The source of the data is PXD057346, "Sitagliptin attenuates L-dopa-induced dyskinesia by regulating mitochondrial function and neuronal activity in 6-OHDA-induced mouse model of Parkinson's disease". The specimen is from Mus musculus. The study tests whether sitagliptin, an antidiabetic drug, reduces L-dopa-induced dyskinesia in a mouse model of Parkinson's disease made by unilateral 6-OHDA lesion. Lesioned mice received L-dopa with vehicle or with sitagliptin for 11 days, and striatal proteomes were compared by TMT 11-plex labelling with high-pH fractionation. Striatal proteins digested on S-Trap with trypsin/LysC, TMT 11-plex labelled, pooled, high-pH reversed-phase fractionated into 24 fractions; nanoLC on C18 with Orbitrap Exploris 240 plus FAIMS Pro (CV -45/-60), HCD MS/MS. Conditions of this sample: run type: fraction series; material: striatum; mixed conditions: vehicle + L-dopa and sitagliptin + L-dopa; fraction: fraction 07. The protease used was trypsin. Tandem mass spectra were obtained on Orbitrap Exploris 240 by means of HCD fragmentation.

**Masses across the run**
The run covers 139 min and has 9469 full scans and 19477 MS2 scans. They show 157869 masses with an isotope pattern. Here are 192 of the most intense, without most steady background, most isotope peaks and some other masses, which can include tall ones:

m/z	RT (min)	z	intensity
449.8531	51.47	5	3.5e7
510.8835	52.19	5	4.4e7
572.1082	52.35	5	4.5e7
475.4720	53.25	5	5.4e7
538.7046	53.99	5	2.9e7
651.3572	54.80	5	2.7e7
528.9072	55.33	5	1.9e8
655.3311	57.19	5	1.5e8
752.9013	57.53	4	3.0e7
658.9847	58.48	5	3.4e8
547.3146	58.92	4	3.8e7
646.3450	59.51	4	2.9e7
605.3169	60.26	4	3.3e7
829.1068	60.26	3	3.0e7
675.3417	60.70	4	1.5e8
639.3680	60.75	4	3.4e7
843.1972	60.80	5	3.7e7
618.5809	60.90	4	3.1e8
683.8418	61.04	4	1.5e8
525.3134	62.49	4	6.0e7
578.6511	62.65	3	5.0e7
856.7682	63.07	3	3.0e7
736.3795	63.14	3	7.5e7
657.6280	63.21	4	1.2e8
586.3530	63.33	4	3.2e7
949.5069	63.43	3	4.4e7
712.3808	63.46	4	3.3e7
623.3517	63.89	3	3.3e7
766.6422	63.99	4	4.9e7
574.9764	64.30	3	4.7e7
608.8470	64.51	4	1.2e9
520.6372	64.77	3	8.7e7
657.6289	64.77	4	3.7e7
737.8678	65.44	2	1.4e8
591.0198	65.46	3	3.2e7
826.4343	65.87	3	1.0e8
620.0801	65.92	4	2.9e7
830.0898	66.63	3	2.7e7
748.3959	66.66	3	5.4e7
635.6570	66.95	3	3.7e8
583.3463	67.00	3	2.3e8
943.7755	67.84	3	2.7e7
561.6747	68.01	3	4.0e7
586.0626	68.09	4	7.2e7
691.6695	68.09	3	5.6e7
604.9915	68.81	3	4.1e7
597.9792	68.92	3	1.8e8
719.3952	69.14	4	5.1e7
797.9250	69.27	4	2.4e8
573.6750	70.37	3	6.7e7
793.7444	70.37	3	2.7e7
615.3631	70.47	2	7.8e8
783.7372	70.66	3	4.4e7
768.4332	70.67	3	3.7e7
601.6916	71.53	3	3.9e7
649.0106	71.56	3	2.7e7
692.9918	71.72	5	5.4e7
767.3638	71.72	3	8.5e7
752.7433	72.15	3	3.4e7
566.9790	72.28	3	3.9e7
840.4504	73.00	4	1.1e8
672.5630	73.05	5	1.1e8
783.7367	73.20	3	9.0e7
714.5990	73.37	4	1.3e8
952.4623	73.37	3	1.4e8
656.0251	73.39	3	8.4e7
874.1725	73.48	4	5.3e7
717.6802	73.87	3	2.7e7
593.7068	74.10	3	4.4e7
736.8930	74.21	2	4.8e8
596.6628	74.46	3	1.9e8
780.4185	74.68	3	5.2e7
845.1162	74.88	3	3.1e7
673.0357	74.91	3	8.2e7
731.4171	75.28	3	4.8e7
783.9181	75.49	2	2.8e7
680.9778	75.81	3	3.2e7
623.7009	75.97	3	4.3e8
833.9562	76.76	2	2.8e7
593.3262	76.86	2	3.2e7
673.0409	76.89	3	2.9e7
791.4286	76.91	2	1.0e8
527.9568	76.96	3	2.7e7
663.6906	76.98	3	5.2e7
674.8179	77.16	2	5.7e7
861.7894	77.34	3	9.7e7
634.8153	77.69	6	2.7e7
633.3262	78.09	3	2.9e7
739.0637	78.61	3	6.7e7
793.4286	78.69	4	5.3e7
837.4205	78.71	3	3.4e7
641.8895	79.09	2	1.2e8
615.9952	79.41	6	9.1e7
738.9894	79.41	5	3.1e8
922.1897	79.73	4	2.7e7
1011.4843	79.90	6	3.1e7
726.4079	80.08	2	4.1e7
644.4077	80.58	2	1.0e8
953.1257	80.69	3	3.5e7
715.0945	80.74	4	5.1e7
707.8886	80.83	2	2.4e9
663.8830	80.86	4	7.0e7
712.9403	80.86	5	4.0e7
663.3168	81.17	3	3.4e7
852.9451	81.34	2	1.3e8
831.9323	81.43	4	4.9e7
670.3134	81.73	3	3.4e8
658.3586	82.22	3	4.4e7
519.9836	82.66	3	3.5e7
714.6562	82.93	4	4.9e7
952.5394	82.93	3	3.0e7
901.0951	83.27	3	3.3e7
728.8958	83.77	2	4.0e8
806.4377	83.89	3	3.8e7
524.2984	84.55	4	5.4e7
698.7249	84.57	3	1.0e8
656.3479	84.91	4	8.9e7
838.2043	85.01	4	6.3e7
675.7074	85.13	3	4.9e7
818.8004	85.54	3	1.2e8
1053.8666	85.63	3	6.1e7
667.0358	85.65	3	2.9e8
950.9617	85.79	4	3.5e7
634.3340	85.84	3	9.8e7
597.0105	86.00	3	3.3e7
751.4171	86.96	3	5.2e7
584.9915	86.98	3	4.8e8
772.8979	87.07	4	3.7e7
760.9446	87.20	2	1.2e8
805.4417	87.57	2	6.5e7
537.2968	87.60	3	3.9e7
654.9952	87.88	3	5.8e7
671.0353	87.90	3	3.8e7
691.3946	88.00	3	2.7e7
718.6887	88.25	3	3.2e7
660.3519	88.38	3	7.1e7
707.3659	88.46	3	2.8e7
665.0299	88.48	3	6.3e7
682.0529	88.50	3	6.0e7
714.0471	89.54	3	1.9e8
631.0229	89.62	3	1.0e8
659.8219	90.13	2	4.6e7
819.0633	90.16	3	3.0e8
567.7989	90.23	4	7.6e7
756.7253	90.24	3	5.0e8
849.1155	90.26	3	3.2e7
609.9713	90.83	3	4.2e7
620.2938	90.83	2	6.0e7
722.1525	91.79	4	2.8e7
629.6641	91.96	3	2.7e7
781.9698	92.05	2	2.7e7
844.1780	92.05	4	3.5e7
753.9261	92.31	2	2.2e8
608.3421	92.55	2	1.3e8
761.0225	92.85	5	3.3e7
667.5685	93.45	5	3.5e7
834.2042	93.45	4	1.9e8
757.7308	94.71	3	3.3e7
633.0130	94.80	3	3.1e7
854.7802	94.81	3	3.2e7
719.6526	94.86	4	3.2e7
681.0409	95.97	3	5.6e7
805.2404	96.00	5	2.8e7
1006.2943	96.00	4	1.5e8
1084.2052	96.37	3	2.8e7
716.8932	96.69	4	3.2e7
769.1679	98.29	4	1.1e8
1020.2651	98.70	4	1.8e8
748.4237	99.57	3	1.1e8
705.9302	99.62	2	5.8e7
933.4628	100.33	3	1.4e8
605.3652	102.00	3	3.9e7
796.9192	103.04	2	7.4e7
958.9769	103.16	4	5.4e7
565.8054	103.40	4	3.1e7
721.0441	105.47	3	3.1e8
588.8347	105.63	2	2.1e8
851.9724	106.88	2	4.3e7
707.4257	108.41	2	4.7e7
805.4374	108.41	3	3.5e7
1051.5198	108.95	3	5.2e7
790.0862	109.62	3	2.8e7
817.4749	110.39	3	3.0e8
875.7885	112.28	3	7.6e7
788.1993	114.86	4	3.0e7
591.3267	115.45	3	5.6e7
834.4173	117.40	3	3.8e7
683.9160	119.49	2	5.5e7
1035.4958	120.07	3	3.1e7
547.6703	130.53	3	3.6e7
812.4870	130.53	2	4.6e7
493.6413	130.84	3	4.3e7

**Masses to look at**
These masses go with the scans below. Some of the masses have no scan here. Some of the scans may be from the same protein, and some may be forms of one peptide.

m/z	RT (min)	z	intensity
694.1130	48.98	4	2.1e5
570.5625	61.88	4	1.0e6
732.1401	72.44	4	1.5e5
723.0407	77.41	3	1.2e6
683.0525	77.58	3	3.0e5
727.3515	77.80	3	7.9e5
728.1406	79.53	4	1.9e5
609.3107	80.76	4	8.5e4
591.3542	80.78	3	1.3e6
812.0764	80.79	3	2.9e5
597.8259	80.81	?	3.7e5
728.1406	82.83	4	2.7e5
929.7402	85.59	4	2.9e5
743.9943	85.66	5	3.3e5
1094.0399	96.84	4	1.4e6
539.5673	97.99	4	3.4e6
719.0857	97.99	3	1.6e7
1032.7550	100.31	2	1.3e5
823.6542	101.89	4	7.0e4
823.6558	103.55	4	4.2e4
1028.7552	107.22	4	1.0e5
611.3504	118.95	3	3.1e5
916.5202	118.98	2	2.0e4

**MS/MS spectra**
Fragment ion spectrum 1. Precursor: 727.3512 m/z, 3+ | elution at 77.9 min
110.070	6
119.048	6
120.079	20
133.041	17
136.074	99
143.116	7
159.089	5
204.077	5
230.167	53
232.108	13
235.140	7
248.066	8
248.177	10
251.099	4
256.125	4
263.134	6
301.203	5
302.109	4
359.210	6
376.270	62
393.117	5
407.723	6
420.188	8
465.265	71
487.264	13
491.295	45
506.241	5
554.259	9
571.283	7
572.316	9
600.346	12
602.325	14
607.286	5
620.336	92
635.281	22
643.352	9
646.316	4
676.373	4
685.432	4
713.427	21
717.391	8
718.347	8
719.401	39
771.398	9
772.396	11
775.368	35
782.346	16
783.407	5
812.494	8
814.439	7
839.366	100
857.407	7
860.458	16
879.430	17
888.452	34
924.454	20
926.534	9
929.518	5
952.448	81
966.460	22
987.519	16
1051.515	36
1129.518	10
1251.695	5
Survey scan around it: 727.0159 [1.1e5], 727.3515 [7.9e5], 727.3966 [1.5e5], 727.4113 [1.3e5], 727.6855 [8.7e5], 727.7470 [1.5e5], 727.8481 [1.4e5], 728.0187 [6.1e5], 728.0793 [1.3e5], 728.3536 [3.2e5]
Fragment ions: 376.270 [y1], 491.295 [y2], 620.336 [y3], 719.401 [y4], 879.430 [y5], 966.460 [y6], 1129.518 [y7], 359.210 [b1], 506.241 [b2], 635.281 [b3], 782.346 [b4], 839.366 [b5], 952.448 [b6], 1051.515 [b7], 602.325 [y3-H2O], 571.283 [b3-CH4SO], 718.347 [b4-CH4SO], 775.368 [b5-CH4SO], 888.452 [b6-CH4SO], 987.519 [b7-CH4SO], 607.286 [a3], 924.454 [a6], 235.140 [int VY-CO], 248.066 [int SC(+57.02)], 251.099 [int YS], 263.134 [int VY], 120.079 [imm. F], 133.041 [imm. C(cam)], 136.074 [imm. Y], 230.167 [cleaved tag]
First choice: (+229.16)-EM(+15.99)EFGIVYSC(+57.02)VEDK(+229.16) (firm)
From: Inositol monophosphatase 1 (Impa1, O55023)
Further peaks fit a co-eluting peptide: (+229.16)-AADLLVNPLDPRNADK(+229.16)/3 at m/z 727.41, with 487.264 [b3], 600.346 [b4], 676.373 [y4], 713.427 [b5], 812.494 [b6], 926.534 [b7], 929.518 [y6], 1251.695 [b10]

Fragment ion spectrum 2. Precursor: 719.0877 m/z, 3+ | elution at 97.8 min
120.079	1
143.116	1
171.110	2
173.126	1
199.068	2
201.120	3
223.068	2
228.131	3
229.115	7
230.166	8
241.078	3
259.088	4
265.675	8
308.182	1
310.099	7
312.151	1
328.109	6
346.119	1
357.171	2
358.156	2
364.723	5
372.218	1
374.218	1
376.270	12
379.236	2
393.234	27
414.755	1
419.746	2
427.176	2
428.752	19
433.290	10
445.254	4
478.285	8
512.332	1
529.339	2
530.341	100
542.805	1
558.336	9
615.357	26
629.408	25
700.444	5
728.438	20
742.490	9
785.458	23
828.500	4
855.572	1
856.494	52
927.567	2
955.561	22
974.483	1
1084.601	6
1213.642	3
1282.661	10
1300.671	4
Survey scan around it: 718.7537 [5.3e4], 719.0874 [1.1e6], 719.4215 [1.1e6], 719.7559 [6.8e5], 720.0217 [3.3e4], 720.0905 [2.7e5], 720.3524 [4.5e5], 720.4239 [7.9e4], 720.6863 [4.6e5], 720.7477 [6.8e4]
Fragment ions: 376.270 [y1], 433.290 [y2], 530.341 [y3], 265.675 [y3++], 629.408 [y4], 742.490 [y5], 855.572 [y6], 374.218 [b2], 445.254 [b3], 558.336 [b4], 615.357 [b5], 728.438 [b6], 785.458 [b7], 856.494 [b8], 955.561 [b9], 1084.601 [b10], 1213.642 [b11], 1300.671 [b12], 512.332 [y3-H2O], 1282.661 [b12-H2O], 700.444 [a6], 828.500 [a8], 927.567 [a9], 143.116 [int LG-CO], 171.110 [int LG], 173.126 [int SL-CO], 201.120 [int SL], 228.131 [int GIG], 229.115 [int VE], 241.078 [int EE-H2O], 259.088 [int EE], 328.109 [int EES-H2O], 346.119 [int EES], 357.171 [int GAVE], 358.156 [int VEE], 230.166 [cleaved tag]
First choice: (+229.16)-GSALGIGAVEESLIVPGK(+229.16) (firm)
From: Rap1 GTPase-activating protein (Rap1gap, A2ALS7)

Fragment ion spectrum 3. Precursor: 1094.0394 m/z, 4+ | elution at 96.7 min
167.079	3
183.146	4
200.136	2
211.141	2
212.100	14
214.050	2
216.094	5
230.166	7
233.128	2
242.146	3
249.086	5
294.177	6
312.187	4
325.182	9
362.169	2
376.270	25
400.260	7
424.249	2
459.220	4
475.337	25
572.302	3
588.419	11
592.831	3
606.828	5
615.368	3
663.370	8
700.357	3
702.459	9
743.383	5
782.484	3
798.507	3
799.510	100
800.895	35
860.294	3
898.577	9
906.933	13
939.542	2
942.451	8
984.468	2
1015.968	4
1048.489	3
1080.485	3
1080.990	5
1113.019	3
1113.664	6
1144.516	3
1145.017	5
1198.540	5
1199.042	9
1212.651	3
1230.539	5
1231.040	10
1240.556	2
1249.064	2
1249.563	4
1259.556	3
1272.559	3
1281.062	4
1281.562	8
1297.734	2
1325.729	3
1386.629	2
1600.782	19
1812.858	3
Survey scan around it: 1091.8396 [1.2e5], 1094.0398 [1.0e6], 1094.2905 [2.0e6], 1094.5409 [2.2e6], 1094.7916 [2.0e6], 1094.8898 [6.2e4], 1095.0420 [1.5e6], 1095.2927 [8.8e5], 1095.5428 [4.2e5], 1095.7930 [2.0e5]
Fragment ions: 376.270 [y1], 475.337 [y2], 588.419 [y3], 702.459 [y4], 799.510 [y5], 400.260 [y5++], 898.577 [y6], 1113.664 [y8], 615.368 [b3], 939.542 [b6], 1212.651 [b8], 606.828 [b8++], 1325.729 [b9], 663.370 [b9++], 743.383 [b10++], 1600.782 [b11], 800.895 [b11++], 1812.858 [b13], 906.933 [b13++], 942.451 [b14++], 1015.968 [b15++], 1080.485 [b16++], 1144.516 [b17++], 1230.539 [b19++], 1281.062 [b20++], 782.484 [y5-NH3], 1272.559 [b20-NH3++], 1297.734 [a9], 183.146 [int PL-CO], 211.141 [int PL], 212.100 [int PN], 216.094 [int QS], 242.146 [int LQ], 249.086 [int TM(+15.99)], 294.177 [int TPL-H2O], 312.187 [int TPL], 325.182 [int PVQ], 362.169 [int LTM(+15.99)], 424.249 [int VPNI], 459.220 [int PLTM(+15.99)], 572.302 [int PLTM(+15.99)L], 700.357 [int PLTM(+15.99)LQ], 230.166 [cleaved tag], 1080.990 [b16++ isotope], 1145.017 [b17++ isotope], 1231.040 [b19++ isotope], 1281.562 [b20++ isotope]
First choice: (+229.16)-QTRPVQSWLC(+57.02)DPDAM(+15.99)EQGDTPLTM(+15.99)LQSQVPNIVK(+229.16) (firm)
From: Cullin-associated NEDD8-dissociated protein 1 (Cand1, Q6ZQ38)

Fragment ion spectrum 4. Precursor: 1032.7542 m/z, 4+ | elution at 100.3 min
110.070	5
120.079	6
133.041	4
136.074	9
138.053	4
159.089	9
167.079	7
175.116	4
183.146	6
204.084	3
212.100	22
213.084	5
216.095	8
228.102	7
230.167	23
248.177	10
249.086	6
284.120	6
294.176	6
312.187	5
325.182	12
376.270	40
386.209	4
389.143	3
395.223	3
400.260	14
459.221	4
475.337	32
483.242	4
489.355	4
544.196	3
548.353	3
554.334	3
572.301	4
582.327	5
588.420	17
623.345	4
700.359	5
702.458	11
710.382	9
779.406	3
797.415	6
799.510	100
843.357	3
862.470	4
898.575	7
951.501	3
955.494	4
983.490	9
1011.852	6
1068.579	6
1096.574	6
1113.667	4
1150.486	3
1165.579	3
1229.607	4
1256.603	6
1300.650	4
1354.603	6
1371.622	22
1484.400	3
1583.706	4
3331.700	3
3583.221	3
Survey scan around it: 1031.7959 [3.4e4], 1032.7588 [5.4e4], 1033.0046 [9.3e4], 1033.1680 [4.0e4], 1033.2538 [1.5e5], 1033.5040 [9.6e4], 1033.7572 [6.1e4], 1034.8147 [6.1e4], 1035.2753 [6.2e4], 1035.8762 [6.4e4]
Fragment ions: 376.270 [y1], 475.337 [y2], 588.420 [y3], 702.458 [y4], 799.510 [y5], 400.260 [y5++], 898.575 [y6], 1113.667 [y8], 386.209 [b3], 582.327 [b5], 710.382 [b6], 797.415 [b7], 983.490 [b8], 1096.574 [b9], 1256.603 [b10], 1371.622 [b11], 1583.706 [b13], 212.100 [b2-H2O], 213.084 [b2-NH3], 779.406 [b7-H2O], 483.242 [b8-H2O++], 1354.603 [b11-NH3], 554.334 [a5], 955.494 [a8], 1068.579 [a9], 216.095 [int QS], 284.120 [int PDA], 294.176 [int TPL-H2O], 312.187 [int TPL], 325.182 [int PVQ], 389.143 [int LC(+57.02)D], 133.041 [imm. C(cam)], 159.089 [imm. W], 230.167 [cleaved tag]
First choice: QTRPVQSWLC(+57.02)DPDAM(+15.99)EQGDTPLTMLQSQVPNIVK(+229.16) (tentative); else QTRPVQSWLC(+57.02)DPDAMEQGDTPLTM(+15.99)LQSQVPNIVK(+229.16) (tentative)
The fragments leave the site open.
From: Cullin-associated NEDD8-dissociated protein 1 (Cand1, Q6ZQ38)

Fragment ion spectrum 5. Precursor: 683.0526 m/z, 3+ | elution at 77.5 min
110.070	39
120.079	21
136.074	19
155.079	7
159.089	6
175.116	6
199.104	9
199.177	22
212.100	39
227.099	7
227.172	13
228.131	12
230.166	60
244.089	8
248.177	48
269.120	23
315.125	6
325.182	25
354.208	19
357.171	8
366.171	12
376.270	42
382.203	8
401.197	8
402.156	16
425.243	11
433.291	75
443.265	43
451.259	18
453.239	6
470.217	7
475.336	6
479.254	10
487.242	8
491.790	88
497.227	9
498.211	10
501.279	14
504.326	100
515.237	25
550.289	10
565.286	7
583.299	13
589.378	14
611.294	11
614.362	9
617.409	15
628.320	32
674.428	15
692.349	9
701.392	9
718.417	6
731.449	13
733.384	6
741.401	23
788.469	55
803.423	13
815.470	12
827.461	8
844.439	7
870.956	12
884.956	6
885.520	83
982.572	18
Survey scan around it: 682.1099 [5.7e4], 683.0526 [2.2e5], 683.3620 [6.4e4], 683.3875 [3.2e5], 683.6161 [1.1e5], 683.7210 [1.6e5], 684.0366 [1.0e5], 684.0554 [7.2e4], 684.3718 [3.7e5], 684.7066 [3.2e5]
Fragment ions: 376.270 [y1], 433.291 [y2], 504.326 [y3], 617.409 [y4], 674.428 [y5], 731.449 [y6], 788.469 [y7], 885.520 [y8], 443.265 [y8++], 982.572 [y9], 491.790 [y9++], 227.172 [b2], 628.320 [b6], 741.401 [b7], 611.294 [b6-NH3], 199.177 [a2], 155.079 [int PG], 212.100 [int PN], 228.131 [int NI], 244.089 [int EN], 269.120 [int PGGG], 315.125 [int AEN], 325.182 [int NIP], 357.171 [int ENI], 366.171 [int PPGGG], 382.203 [int PGGGL], 401.197 [int LSAE], 402.156 [int SAEN], 453.239 [int PGGGLA], 479.254 [int PPGGGL], 230.166 [cleaved tag]
First choice: ILSAENIPNLPPGGGLAGK(+229.16) (firm)
From: Protein phosphatase 1B (Ppm1b, Q99NF7)

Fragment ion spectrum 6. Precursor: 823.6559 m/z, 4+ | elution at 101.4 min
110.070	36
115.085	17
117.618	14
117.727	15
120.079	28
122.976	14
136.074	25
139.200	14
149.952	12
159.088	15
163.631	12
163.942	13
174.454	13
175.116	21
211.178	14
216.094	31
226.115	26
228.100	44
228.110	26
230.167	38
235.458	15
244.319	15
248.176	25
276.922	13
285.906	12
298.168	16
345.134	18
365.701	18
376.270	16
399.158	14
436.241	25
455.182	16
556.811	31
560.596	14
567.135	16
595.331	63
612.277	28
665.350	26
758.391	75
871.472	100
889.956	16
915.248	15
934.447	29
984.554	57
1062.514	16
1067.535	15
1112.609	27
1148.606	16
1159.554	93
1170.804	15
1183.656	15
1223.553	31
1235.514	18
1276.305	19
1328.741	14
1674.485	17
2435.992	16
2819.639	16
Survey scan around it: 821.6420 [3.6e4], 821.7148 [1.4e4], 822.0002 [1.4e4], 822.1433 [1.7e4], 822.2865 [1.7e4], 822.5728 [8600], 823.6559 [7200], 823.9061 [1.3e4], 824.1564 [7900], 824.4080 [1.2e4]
Fragment ions: 175.116 [y1], 226.115 [y3++], 665.350 [y5], 1223.553 [y10], 612.277 [y10++], 595.331 [b3], 298.168 [b3++], 758.391 [b4], 871.472 [b5], 436.241 [b5++], 984.554 [b6], 1112.609 [b7], 556.811 [b7++], 1183.656 [b8], 934.447 [y8-CH4SO], 1159.554 [y10-CH4SO], 216.094 [int TN], 345.134 [int TNE], 110.070 [imm. H], 120.079 [imm. F], 136.074 [imm. Y], 230.167 [cleaved tag]
First choice: (+229.16)-HLDYLIQATNETNVNIPQM(+15.99)ADTLFER (good)
From: Clathrin coat assembly protein AP180 (Snap91, Q61548)

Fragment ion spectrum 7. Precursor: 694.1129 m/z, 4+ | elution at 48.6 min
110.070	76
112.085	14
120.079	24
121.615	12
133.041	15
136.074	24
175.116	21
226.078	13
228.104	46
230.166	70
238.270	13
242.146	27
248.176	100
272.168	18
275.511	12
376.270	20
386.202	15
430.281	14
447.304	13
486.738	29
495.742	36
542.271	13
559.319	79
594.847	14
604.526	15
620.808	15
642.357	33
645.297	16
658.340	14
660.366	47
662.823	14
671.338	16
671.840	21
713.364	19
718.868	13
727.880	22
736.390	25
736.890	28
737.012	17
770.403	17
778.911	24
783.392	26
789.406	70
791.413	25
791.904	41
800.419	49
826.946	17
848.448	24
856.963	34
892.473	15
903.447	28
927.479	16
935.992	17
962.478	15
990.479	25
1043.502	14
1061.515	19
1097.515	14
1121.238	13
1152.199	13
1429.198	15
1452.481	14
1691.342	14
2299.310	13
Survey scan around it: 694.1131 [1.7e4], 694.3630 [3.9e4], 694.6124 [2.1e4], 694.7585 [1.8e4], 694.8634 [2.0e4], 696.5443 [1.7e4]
Fragment ions: 175.116 [y1], 736.390 [y12++], 800.419 [y13++], 856.963 [y14++], 892.473 [y15++], 935.992 [y16++], 430.281 [b2], 559.319 [b3], 660.366 [b4], 789.406 [b5], 903.447 [b6], 990.479 [b7], 1061.515 [b8], 671.338 [y11-NH3++], 727.880 [y12-NH3++], 791.413 [y13-H2O++], 791.904 [y13-NH3++], 848.448 [y14-NH3++], 927.479 [y16-NH3++], 642.357 [b4-H2O], 1043.502 [b8-H2O], 962.478 [a7], 112.085 [imm. R-NH3], 230.166 [cleaved tag], 671.840 [y11-NH3++ isotope], 736.890 [y12++ isotope]
First choice: (+229.16)-SLETENSALQLQVTEREEVRGR (good)
From: Lamin-B1 (Lmnb1, P14733)

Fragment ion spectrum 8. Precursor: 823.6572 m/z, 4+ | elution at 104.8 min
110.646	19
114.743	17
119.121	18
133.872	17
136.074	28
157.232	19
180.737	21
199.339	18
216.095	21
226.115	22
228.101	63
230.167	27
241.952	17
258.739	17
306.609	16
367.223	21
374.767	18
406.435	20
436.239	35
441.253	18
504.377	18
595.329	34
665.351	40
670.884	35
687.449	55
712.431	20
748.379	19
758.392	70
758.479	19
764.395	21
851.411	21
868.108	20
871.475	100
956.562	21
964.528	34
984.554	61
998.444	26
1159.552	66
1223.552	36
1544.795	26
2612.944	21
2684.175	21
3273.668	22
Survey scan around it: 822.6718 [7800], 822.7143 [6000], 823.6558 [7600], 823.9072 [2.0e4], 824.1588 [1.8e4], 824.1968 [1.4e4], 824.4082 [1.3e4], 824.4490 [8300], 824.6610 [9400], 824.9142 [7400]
The same precursor as scan 6, but 3 min later. The peaks in common include scan 6's b3, b4, b5, b5++, b6, y3++, y5 and y10.
Fragment ions: 226.115 [y3++], 665.351 [y5], 851.411 [y7], 998.444 [y8], 1223.552 [y10], 367.223 [b1], 595.329 [b3], 758.392 [b4], 871.475 [b5], 436.239 [b5++], 984.554 [b6], 764.395 [b11++], 1159.552 [y10-CH4SO], 956.562 [a6], 216.095 [int TN], 136.074 [imm. Y], 230.167 [cleaved tag]
First choice: (+229.16)-HLDYLIQATNETNVNIPQM(+15.99)ADTLFER (good)
From: Clathrin coat assembly protein AP180 (Snap91, Q61548)

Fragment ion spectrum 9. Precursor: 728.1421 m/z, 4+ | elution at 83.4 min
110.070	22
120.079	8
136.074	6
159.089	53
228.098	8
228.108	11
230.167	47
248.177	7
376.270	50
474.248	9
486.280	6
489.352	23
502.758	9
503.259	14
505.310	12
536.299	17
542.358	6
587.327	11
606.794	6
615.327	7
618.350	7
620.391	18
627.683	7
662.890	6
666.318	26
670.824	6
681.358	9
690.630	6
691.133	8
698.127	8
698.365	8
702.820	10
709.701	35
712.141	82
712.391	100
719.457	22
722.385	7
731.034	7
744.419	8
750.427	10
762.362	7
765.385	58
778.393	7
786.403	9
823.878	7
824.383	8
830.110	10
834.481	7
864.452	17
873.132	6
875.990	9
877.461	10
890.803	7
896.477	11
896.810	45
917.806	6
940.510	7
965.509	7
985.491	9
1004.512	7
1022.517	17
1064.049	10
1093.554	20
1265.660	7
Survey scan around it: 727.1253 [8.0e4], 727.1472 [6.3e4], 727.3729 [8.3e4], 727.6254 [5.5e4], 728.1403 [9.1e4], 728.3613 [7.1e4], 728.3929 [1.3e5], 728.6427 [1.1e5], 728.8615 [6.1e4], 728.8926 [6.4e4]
Fragment ions: 376.270 [y1], 489.352 [y2], 620.391 [y3], 719.457 [y4], 834.481 [y5], 486.280 [b3], 731.034 [b15+++], 712.141 [p-CH4SO++++], 230.167 [cleaved tag], 712.391 [p-CH4SO++++ isotope]
First choice: (+229.16)-QAGEM(+15.99)IREALK(+229.16)NEMDVMIK(+229.16) (good); else (+229.16)-QAGEMIREALK(+229.16)NEM(+15.99)DVMIK(+229.16) (speculative)
The fragments leave the site open.
From: Inositol monophosphatase 1 (Impa1, O55023)

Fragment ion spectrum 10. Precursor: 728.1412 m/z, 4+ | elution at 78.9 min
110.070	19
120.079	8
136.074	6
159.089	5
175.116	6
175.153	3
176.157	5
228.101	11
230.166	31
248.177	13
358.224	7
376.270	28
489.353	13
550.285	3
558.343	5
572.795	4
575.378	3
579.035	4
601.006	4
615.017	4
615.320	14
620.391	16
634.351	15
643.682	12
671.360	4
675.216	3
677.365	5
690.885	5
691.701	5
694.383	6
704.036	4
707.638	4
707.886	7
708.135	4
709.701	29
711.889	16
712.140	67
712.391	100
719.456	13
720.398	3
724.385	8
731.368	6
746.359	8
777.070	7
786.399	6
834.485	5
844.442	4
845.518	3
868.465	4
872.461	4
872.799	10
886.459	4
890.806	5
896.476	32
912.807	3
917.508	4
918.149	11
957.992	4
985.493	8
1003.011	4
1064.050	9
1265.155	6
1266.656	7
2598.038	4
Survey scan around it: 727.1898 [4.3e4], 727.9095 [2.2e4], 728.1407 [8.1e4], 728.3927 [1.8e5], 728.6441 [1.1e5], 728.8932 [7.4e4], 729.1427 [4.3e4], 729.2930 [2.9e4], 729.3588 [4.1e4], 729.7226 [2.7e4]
Same precursor as scan 9, but 4 min earlier. A modification may sit on another residue here, which would move the fragments between the two sites. Shared peaks include scan 9's y1, y2, y3, y4 and y5.
Fragment ions: 376.270 [y1], 489.353 [y2], 620.391 [y3], 719.456 [y4], 834.485 [y5], 358.224 [b1], 615.320 [b4], 746.359 [b5], 572.795 [b8++], 643.682 [b13+++], 712.140 [p-CH4SO++++], 230.166 [cleaved tag], 712.391 [p-CH4SO++++ isotope]
First choice: (+229.16)-QAGEMIREALK(+229.16)NEM(+15.99)DVMIK(+229.16) (firm)
From: Inositol monophosphatase 1 (Impa1, O55023)

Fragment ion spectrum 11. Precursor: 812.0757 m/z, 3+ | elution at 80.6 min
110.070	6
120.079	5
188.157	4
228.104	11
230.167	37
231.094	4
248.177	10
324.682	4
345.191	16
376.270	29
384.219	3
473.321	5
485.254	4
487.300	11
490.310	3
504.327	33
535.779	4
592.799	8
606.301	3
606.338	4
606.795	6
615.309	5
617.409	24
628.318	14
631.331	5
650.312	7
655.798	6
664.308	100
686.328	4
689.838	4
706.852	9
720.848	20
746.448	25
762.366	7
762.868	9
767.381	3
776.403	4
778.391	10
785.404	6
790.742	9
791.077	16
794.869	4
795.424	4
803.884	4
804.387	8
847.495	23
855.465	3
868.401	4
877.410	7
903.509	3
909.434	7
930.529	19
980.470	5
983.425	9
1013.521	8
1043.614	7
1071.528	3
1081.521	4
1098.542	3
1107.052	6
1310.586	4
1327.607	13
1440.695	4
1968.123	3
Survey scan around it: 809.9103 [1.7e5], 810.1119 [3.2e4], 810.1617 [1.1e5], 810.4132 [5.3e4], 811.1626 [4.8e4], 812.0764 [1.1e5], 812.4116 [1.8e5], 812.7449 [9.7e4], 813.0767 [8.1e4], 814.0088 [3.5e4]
Fragment ions: 376.270 [y1], 504.327 [y2], 617.409 [y3], 746.448 [y4], 847.495 [y5], 345.191 [b1], 324.682 [b3++], 795.424 [b4], 1098.542 [b7], 606.795 [b8++], 1327.607 [b9], 664.308 [b9++], 1440.695 [b10], 720.848 [b10++], 487.300 [y2-NH3], 930.529 [y6-CH4SO], 1043.614 [y7-CH4SO], 631.331 [b3-NH3], 778.391 [b4-NH3], 909.434 [b5-NH3], 980.470 [b6-NH3], 1081.521 [b7-NH3], 1310.586 [b9-NH3], 655.798 [b9-NH3++], 790.742 [p-CH4SO+++], 231.094 [int TE], 120.079 [imm. F], 230.167 [cleaved tag], 791.077 [p-CH4SO+++ isotope]
First choice: (+229.16)-DFRFMATNDLM(+15.99)TELQK(+229.16) (firm)
From: Cullin-associated NEDD8-dissociated protein 1 (Cand1, Q6ZQ38)

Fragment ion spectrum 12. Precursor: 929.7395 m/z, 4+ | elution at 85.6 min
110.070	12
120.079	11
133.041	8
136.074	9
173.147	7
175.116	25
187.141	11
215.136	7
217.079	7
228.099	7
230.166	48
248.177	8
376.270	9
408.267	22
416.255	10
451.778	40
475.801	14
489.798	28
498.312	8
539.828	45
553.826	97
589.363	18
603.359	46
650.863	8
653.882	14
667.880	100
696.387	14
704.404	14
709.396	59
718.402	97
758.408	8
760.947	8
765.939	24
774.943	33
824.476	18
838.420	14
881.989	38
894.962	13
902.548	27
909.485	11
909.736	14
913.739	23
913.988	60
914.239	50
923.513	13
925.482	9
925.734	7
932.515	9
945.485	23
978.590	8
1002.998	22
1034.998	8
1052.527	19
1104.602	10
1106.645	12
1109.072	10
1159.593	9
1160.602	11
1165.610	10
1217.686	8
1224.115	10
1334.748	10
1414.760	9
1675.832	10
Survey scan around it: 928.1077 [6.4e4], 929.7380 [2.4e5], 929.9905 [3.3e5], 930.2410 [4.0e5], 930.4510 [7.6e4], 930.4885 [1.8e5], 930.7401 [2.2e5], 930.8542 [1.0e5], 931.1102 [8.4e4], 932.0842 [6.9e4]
Fragment ions: 175.116 [y1], 416.255 [y3], 902.548 [y5], 451.778 [y5++], 1104.602 [y7], 1217.686 [y8], 1034.998 [y15++], 408.267 [b3++], 978.590 [b4], 489.798 [b4++], 1106.645 [b5], 553.826 [b5++], 603.359 [b6++], 1334.748 [b7], 667.880 [b7++], 718.402 [b8++], 774.943 [b9++], 824.476 [b10++], 881.989 [b11++], 932.515 [b12++], 1414.760 [y10-CH4SO], 1675.832 [y12-CH4SO], 1002.998 [y15-CH4SO++], 709.396 [b8-H2O++], 765.939 [b9-H2O++], 923.513 [b12-H2O++], 913.739 [p-CH4SO++++], 925.482 [p-NH3++++], 187.141 [int TI-CO], 215.136 [int TI], 217.079 [int DT], 133.041 [imm. C(cam)], 136.074 [imm. Y], 230.166 [cleaved tag], 913.988 [p-CH4SO++++ isotope], 914.239 [p-CH4SO++++ 2nd isotope], 925.734 [p-NH3++++ isotope]
First choice: (+229.16)-VK(+229.16)EYQVETIVDTLC(+57.02)TNM(+15.99)LSDK(+229.16)EQLR (firm)
From: Cullin-associated NEDD8-dissociated protein 1 (Cand1, Q6ZQ38)

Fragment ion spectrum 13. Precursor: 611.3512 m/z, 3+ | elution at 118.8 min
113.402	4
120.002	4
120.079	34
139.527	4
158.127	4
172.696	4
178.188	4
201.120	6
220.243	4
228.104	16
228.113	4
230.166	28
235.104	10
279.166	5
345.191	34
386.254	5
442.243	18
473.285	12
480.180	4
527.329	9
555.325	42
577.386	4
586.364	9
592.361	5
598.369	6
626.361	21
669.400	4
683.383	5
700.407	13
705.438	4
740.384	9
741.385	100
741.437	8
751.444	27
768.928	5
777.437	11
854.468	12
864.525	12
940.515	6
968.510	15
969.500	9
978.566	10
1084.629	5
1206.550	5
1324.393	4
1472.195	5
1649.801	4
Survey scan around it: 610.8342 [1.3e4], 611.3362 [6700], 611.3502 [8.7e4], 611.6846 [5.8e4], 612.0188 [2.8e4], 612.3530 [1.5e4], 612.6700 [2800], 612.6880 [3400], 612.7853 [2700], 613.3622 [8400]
Fragment ions: 279.166 [y2], 751.444 [y4], 864.525 [y5], 978.566 [y6], 345.191 [b1], 442.243 [b2], 555.325 [b3], 626.361 [b4], 741.385 [b5], 854.468 [b6], 968.510 [b7], 777.437 [b10++], 768.928 [b10-NH3++], 527.329 [a3], 598.369 [a4], 940.515 [a7], 473.285 [int K(+229.16)D], 586.364 [int IK(+229.16)D], 700.407 [int NIK(+229.16)D], 120.079 [imm. F], 230.166 [cleaved tag]
First choice: (+229.16)-DPLADLNIK(+229.16)DFL (firm)
From: Clathrin coat assembly protein AP180 (Snap91, Q61548)

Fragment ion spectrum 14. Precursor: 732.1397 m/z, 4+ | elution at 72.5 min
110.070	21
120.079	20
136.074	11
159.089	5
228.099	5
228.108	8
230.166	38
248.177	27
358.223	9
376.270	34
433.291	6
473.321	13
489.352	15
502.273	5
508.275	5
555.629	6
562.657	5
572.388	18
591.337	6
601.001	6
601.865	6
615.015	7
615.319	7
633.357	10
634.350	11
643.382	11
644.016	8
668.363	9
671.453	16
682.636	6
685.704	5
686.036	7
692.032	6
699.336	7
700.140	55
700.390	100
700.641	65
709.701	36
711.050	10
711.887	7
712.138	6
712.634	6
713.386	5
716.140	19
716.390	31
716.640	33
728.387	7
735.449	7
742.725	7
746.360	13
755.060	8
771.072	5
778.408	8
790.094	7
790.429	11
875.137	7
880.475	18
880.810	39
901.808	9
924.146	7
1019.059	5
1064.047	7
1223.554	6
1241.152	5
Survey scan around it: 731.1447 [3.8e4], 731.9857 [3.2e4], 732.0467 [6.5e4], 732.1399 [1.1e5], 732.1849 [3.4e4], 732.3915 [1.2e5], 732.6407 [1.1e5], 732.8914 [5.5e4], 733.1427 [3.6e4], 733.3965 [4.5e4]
Against scan 9, this peptide measures about 15.99 Da heavier. Shared peaks include scan 9's y1 and y2. Shifted by that mass: scan 9's y4 to 735.449.
Fragment ions: 376.270 [y1], 489.352 [y2], 735.449 [y4], 771.072 [y15+++], 358.223 [b1], 615.319 [b4], 746.360 [b5], 508.275 [b7++], 562.657 [b11+++], 572.388 [y3-CH4SO], 671.453 [y4-CH4SO], 1223.554 [y8-NH3], 790.429 [y9-H2O++], 716.140 [p-CH4SO++++], 230.166 [cleaved tag], 716.390 [p-CH4SO++++ isotope], 716.640 [p-CH4SO++++ 2nd isotope]
First choice: (+229.16)-QAGEMIREALK(+229.16)NEM(+15.99)DVM(+15.99)IK(+229.16) (good)
From: Inositol monophosphatase 1 (Impa1, O55023)

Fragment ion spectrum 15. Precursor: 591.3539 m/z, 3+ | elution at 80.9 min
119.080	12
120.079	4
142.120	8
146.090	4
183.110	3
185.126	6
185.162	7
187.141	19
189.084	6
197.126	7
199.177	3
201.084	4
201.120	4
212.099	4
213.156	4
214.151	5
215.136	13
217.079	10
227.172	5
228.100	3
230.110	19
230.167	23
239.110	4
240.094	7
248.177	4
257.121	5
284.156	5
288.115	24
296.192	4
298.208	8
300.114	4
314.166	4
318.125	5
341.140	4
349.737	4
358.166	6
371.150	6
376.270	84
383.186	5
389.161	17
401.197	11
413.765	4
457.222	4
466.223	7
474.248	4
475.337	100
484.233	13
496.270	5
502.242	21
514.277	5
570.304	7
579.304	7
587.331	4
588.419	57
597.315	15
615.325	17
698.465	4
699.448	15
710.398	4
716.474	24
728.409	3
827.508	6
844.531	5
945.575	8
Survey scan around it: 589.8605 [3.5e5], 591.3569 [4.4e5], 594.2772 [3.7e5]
Fragment ions: 376.270 [y1], 475.337 [y2], 588.419 [y3], 716.474 [y4], 844.531 [y5], 945.575 [y6], 215.136 [b2], 502.242 [b5], 615.325 [b6], 728.409 [b7], 698.465 [y4-H2O], 699.448 [y4-NH3], 827.508 [y5-NH3], 197.126 [b2-H2O], 284.156 [b3-H2O], 484.233 [b5-H2O], 597.315 [b6-H2O], 710.398 [b7-H2O], 187.141 [a2], 474.248 [a5], 587.331 [a6], 183.110 [int VT-H2O], 185.126 [int AL], 185.162 [int LV-CO], 189.084 [int TS], 199.177 [int LL-CO], 201.084 [int EA], 201.120 [int VT], 212.099 [int TQ-H2O], 213.156 [int LV], 217.079 [int SE], 227.172 [int LL], 230.110 [int TQ], 257.121 [int QQ], 288.115 [int SEA], 298.208 [int ALL], 300.114 [int TSE-H2O], 314.166 [int EAL], 318.125 [int TSE], 358.166 [int TQQ], 389.161 [int TSEA], 401.197 [int SEAL], 230.167 [cleaved tag]
First choice: ITSEALLVTQQLVK(+229.16) (firm)
From: Cullin-associated NEDD8-dissociated protein 1 (Cand1, Q6ZQ38)

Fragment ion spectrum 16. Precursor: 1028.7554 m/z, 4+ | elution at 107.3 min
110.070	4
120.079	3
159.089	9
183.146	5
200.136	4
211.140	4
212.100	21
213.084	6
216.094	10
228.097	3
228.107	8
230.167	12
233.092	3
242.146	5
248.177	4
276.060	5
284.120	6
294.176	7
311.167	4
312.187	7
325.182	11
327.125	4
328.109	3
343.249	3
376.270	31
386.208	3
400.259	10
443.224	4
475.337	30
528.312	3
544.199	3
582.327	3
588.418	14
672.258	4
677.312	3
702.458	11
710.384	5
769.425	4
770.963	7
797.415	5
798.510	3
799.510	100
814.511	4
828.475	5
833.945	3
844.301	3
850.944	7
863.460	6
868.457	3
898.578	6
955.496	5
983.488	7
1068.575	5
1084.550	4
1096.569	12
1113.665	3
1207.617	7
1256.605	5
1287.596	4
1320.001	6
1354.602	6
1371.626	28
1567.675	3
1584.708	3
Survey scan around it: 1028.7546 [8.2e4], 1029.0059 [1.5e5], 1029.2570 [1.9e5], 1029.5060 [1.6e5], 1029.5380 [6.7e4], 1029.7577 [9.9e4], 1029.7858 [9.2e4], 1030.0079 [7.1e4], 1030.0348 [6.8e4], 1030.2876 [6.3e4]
Against scan 3, this peptide measures about 261.14 Da lighter. The peaks in common include that scan's y1, y2, y3, y4, y5, y5++, y6 and y8.
Fragment ions: 376.270 [y1], 475.337 [y2], 588.418 [y3], 702.458 [y4], 799.510 [y5], 400.259 [y5++], 898.578 [y6], 1113.665 [y8], 386.208 [b3], 582.327 [b5], 710.384 [b6], 797.415 [b7], 983.488 [b8], 1096.569 [b9], 1256.605 [b10], 1371.626 [b11], 212.100 [b2-H2O], 213.084 [b2-NH3], 1354.602 [b11-NH3], 677.312 [b11-H2O++], 955.496 [a8], 1068.575 [a9], 183.146 [int PL-CO], 211.140 [int PL], 216.094 [int QS], 233.092 [int TM], 242.146 [int LQ], 276.060 [int C(+57.02)D], 284.120 [int PDA], 294.176 [int TPL-H2O], 311.167 [int VPN], 312.187 [int TPL], 325.182 [int PVQ], 328.109 [int DPD], 443.224 [int PLTM], 544.199 [int PDAME], 672.258 [int PDAMEQ], 159.089 [imm. W], 230.167 [cleaved tag]
First choice: QTRPVQSWLC(+57.02)DPDAMEQGDTPLTMLQSQVPNIVK(+229.16) (good)
From: Cullin-associated NEDD8-dissociated protein 1 (Cand1, Q6ZQ38)

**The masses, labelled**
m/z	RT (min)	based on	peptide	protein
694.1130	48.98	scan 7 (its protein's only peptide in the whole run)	(+229.16)-SLETENSALQLQVTEREEVRGR	Lmnb1 (rests on one peptide)
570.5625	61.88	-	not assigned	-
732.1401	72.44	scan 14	(+229.16)-QAGEMIREALK(+229.16)NEM(+15.99)DVM(+15.99)IK(+229.16)	Impa1
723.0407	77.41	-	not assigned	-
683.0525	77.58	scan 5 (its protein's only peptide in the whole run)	ILSAENIPNLPPGGGLAGK(+229.16)	Ppm1b (rests on one peptide)
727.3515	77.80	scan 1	(+229.16)-EM(+15.99)EFGIVYSC(+57.02)VEDK(+229.16)	Impa1
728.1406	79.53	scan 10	(+229.16)-QAGEMIREALK(+229.16)NEM(+15.99)DVMIK(+229.16)	Impa1
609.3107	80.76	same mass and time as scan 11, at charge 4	(+229.16)-DFRFMATNDLM(+15.99)TELQK(+229.16)	Cand1
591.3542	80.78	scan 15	ITSEALLVTQQLVK(+229.16)	Cand1
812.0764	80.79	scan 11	(+229.16)-DFRFMATNDLM(+15.99)TELQK(+229.16)	Cand1
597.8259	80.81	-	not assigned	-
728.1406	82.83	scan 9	(+229.16)-QAGEM(+15.99)IREALK(+229.16)NEMDVMIK(+229.16) (site uncertain)	Impa1
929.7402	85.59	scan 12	(+229.16)-VK(+229.16)EYQVETIVDTLC(+57.02)TNM(+15.99)LSDK(+229.16)EQLR	Cand1
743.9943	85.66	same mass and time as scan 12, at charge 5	(+229.16)-VK(+229.16)EYQVETIVDTLC(+57.02)TNM(+15.99)LSDK(+229.16)EQLR	Cand1
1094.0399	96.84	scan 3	(+229.16)-QTRPVQSWLC(+57.02)DPDAM(+15.99)EQGDTPLTM(+15.99)LQSQVPNIVK(+229.16)	Cand1
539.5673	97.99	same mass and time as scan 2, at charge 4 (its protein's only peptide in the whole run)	(+229.16)-GSALGIGAVEESLIVPGK(+229.16)	Rap1gap (rests on one peptide)
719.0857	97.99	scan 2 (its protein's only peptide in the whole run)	(+229.16)-GSALGIGAVEESLIVPGK(+229.16)	Rap1gap (rests on one peptide)
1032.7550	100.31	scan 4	QTRPVQSWLC(+57.02)DPDAM(+15.99)EQGDTPLTMLQSQVPNIVK(+229.16) (site uncertain)	Cand1
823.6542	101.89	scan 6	(+229.16)-HLDYLIQATNETNVNIPQM(+15.99)ADTLFER	Snap91
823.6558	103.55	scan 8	(+229.16)-HLDYLIQATNETNVNIPQM(+15.99)ADTLFER	Snap91
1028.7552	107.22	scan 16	QTRPVQSWLC(+57.02)DPDAMEQGDTPLTMLQSQVPNIVK(+229.16)	Cand1
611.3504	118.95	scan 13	(+229.16)-DPLADLNIK(+229.16)DFL	Snap91
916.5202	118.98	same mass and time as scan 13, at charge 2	(+229.16)-DPLADLNIK(+229.16)DFL	Snap91

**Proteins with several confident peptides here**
- Scans 1, 9, 10 and 14: 2 peptides of Inositol monophosphatase 1 (Impa1, O55023). These scans cover residues 18-36 and 116-129 of its 277 residues.
- Scans 3, 4, 11, 12, 15 and 16: 4 peptides of Cullin-associated NEDD8-dissociated protein 1 (Cand1, Q6ZQ38). These scans cover residues 21-36, 79-103, 404-437 and 535-548 of its 1230 residues.
- Scans 6, 8 and 13: 2 peptides of Clathrin coat assembly protein AP180 (Snap91, Q61548). These scans cover residues 41-66 and 890-901 of its 901 residues.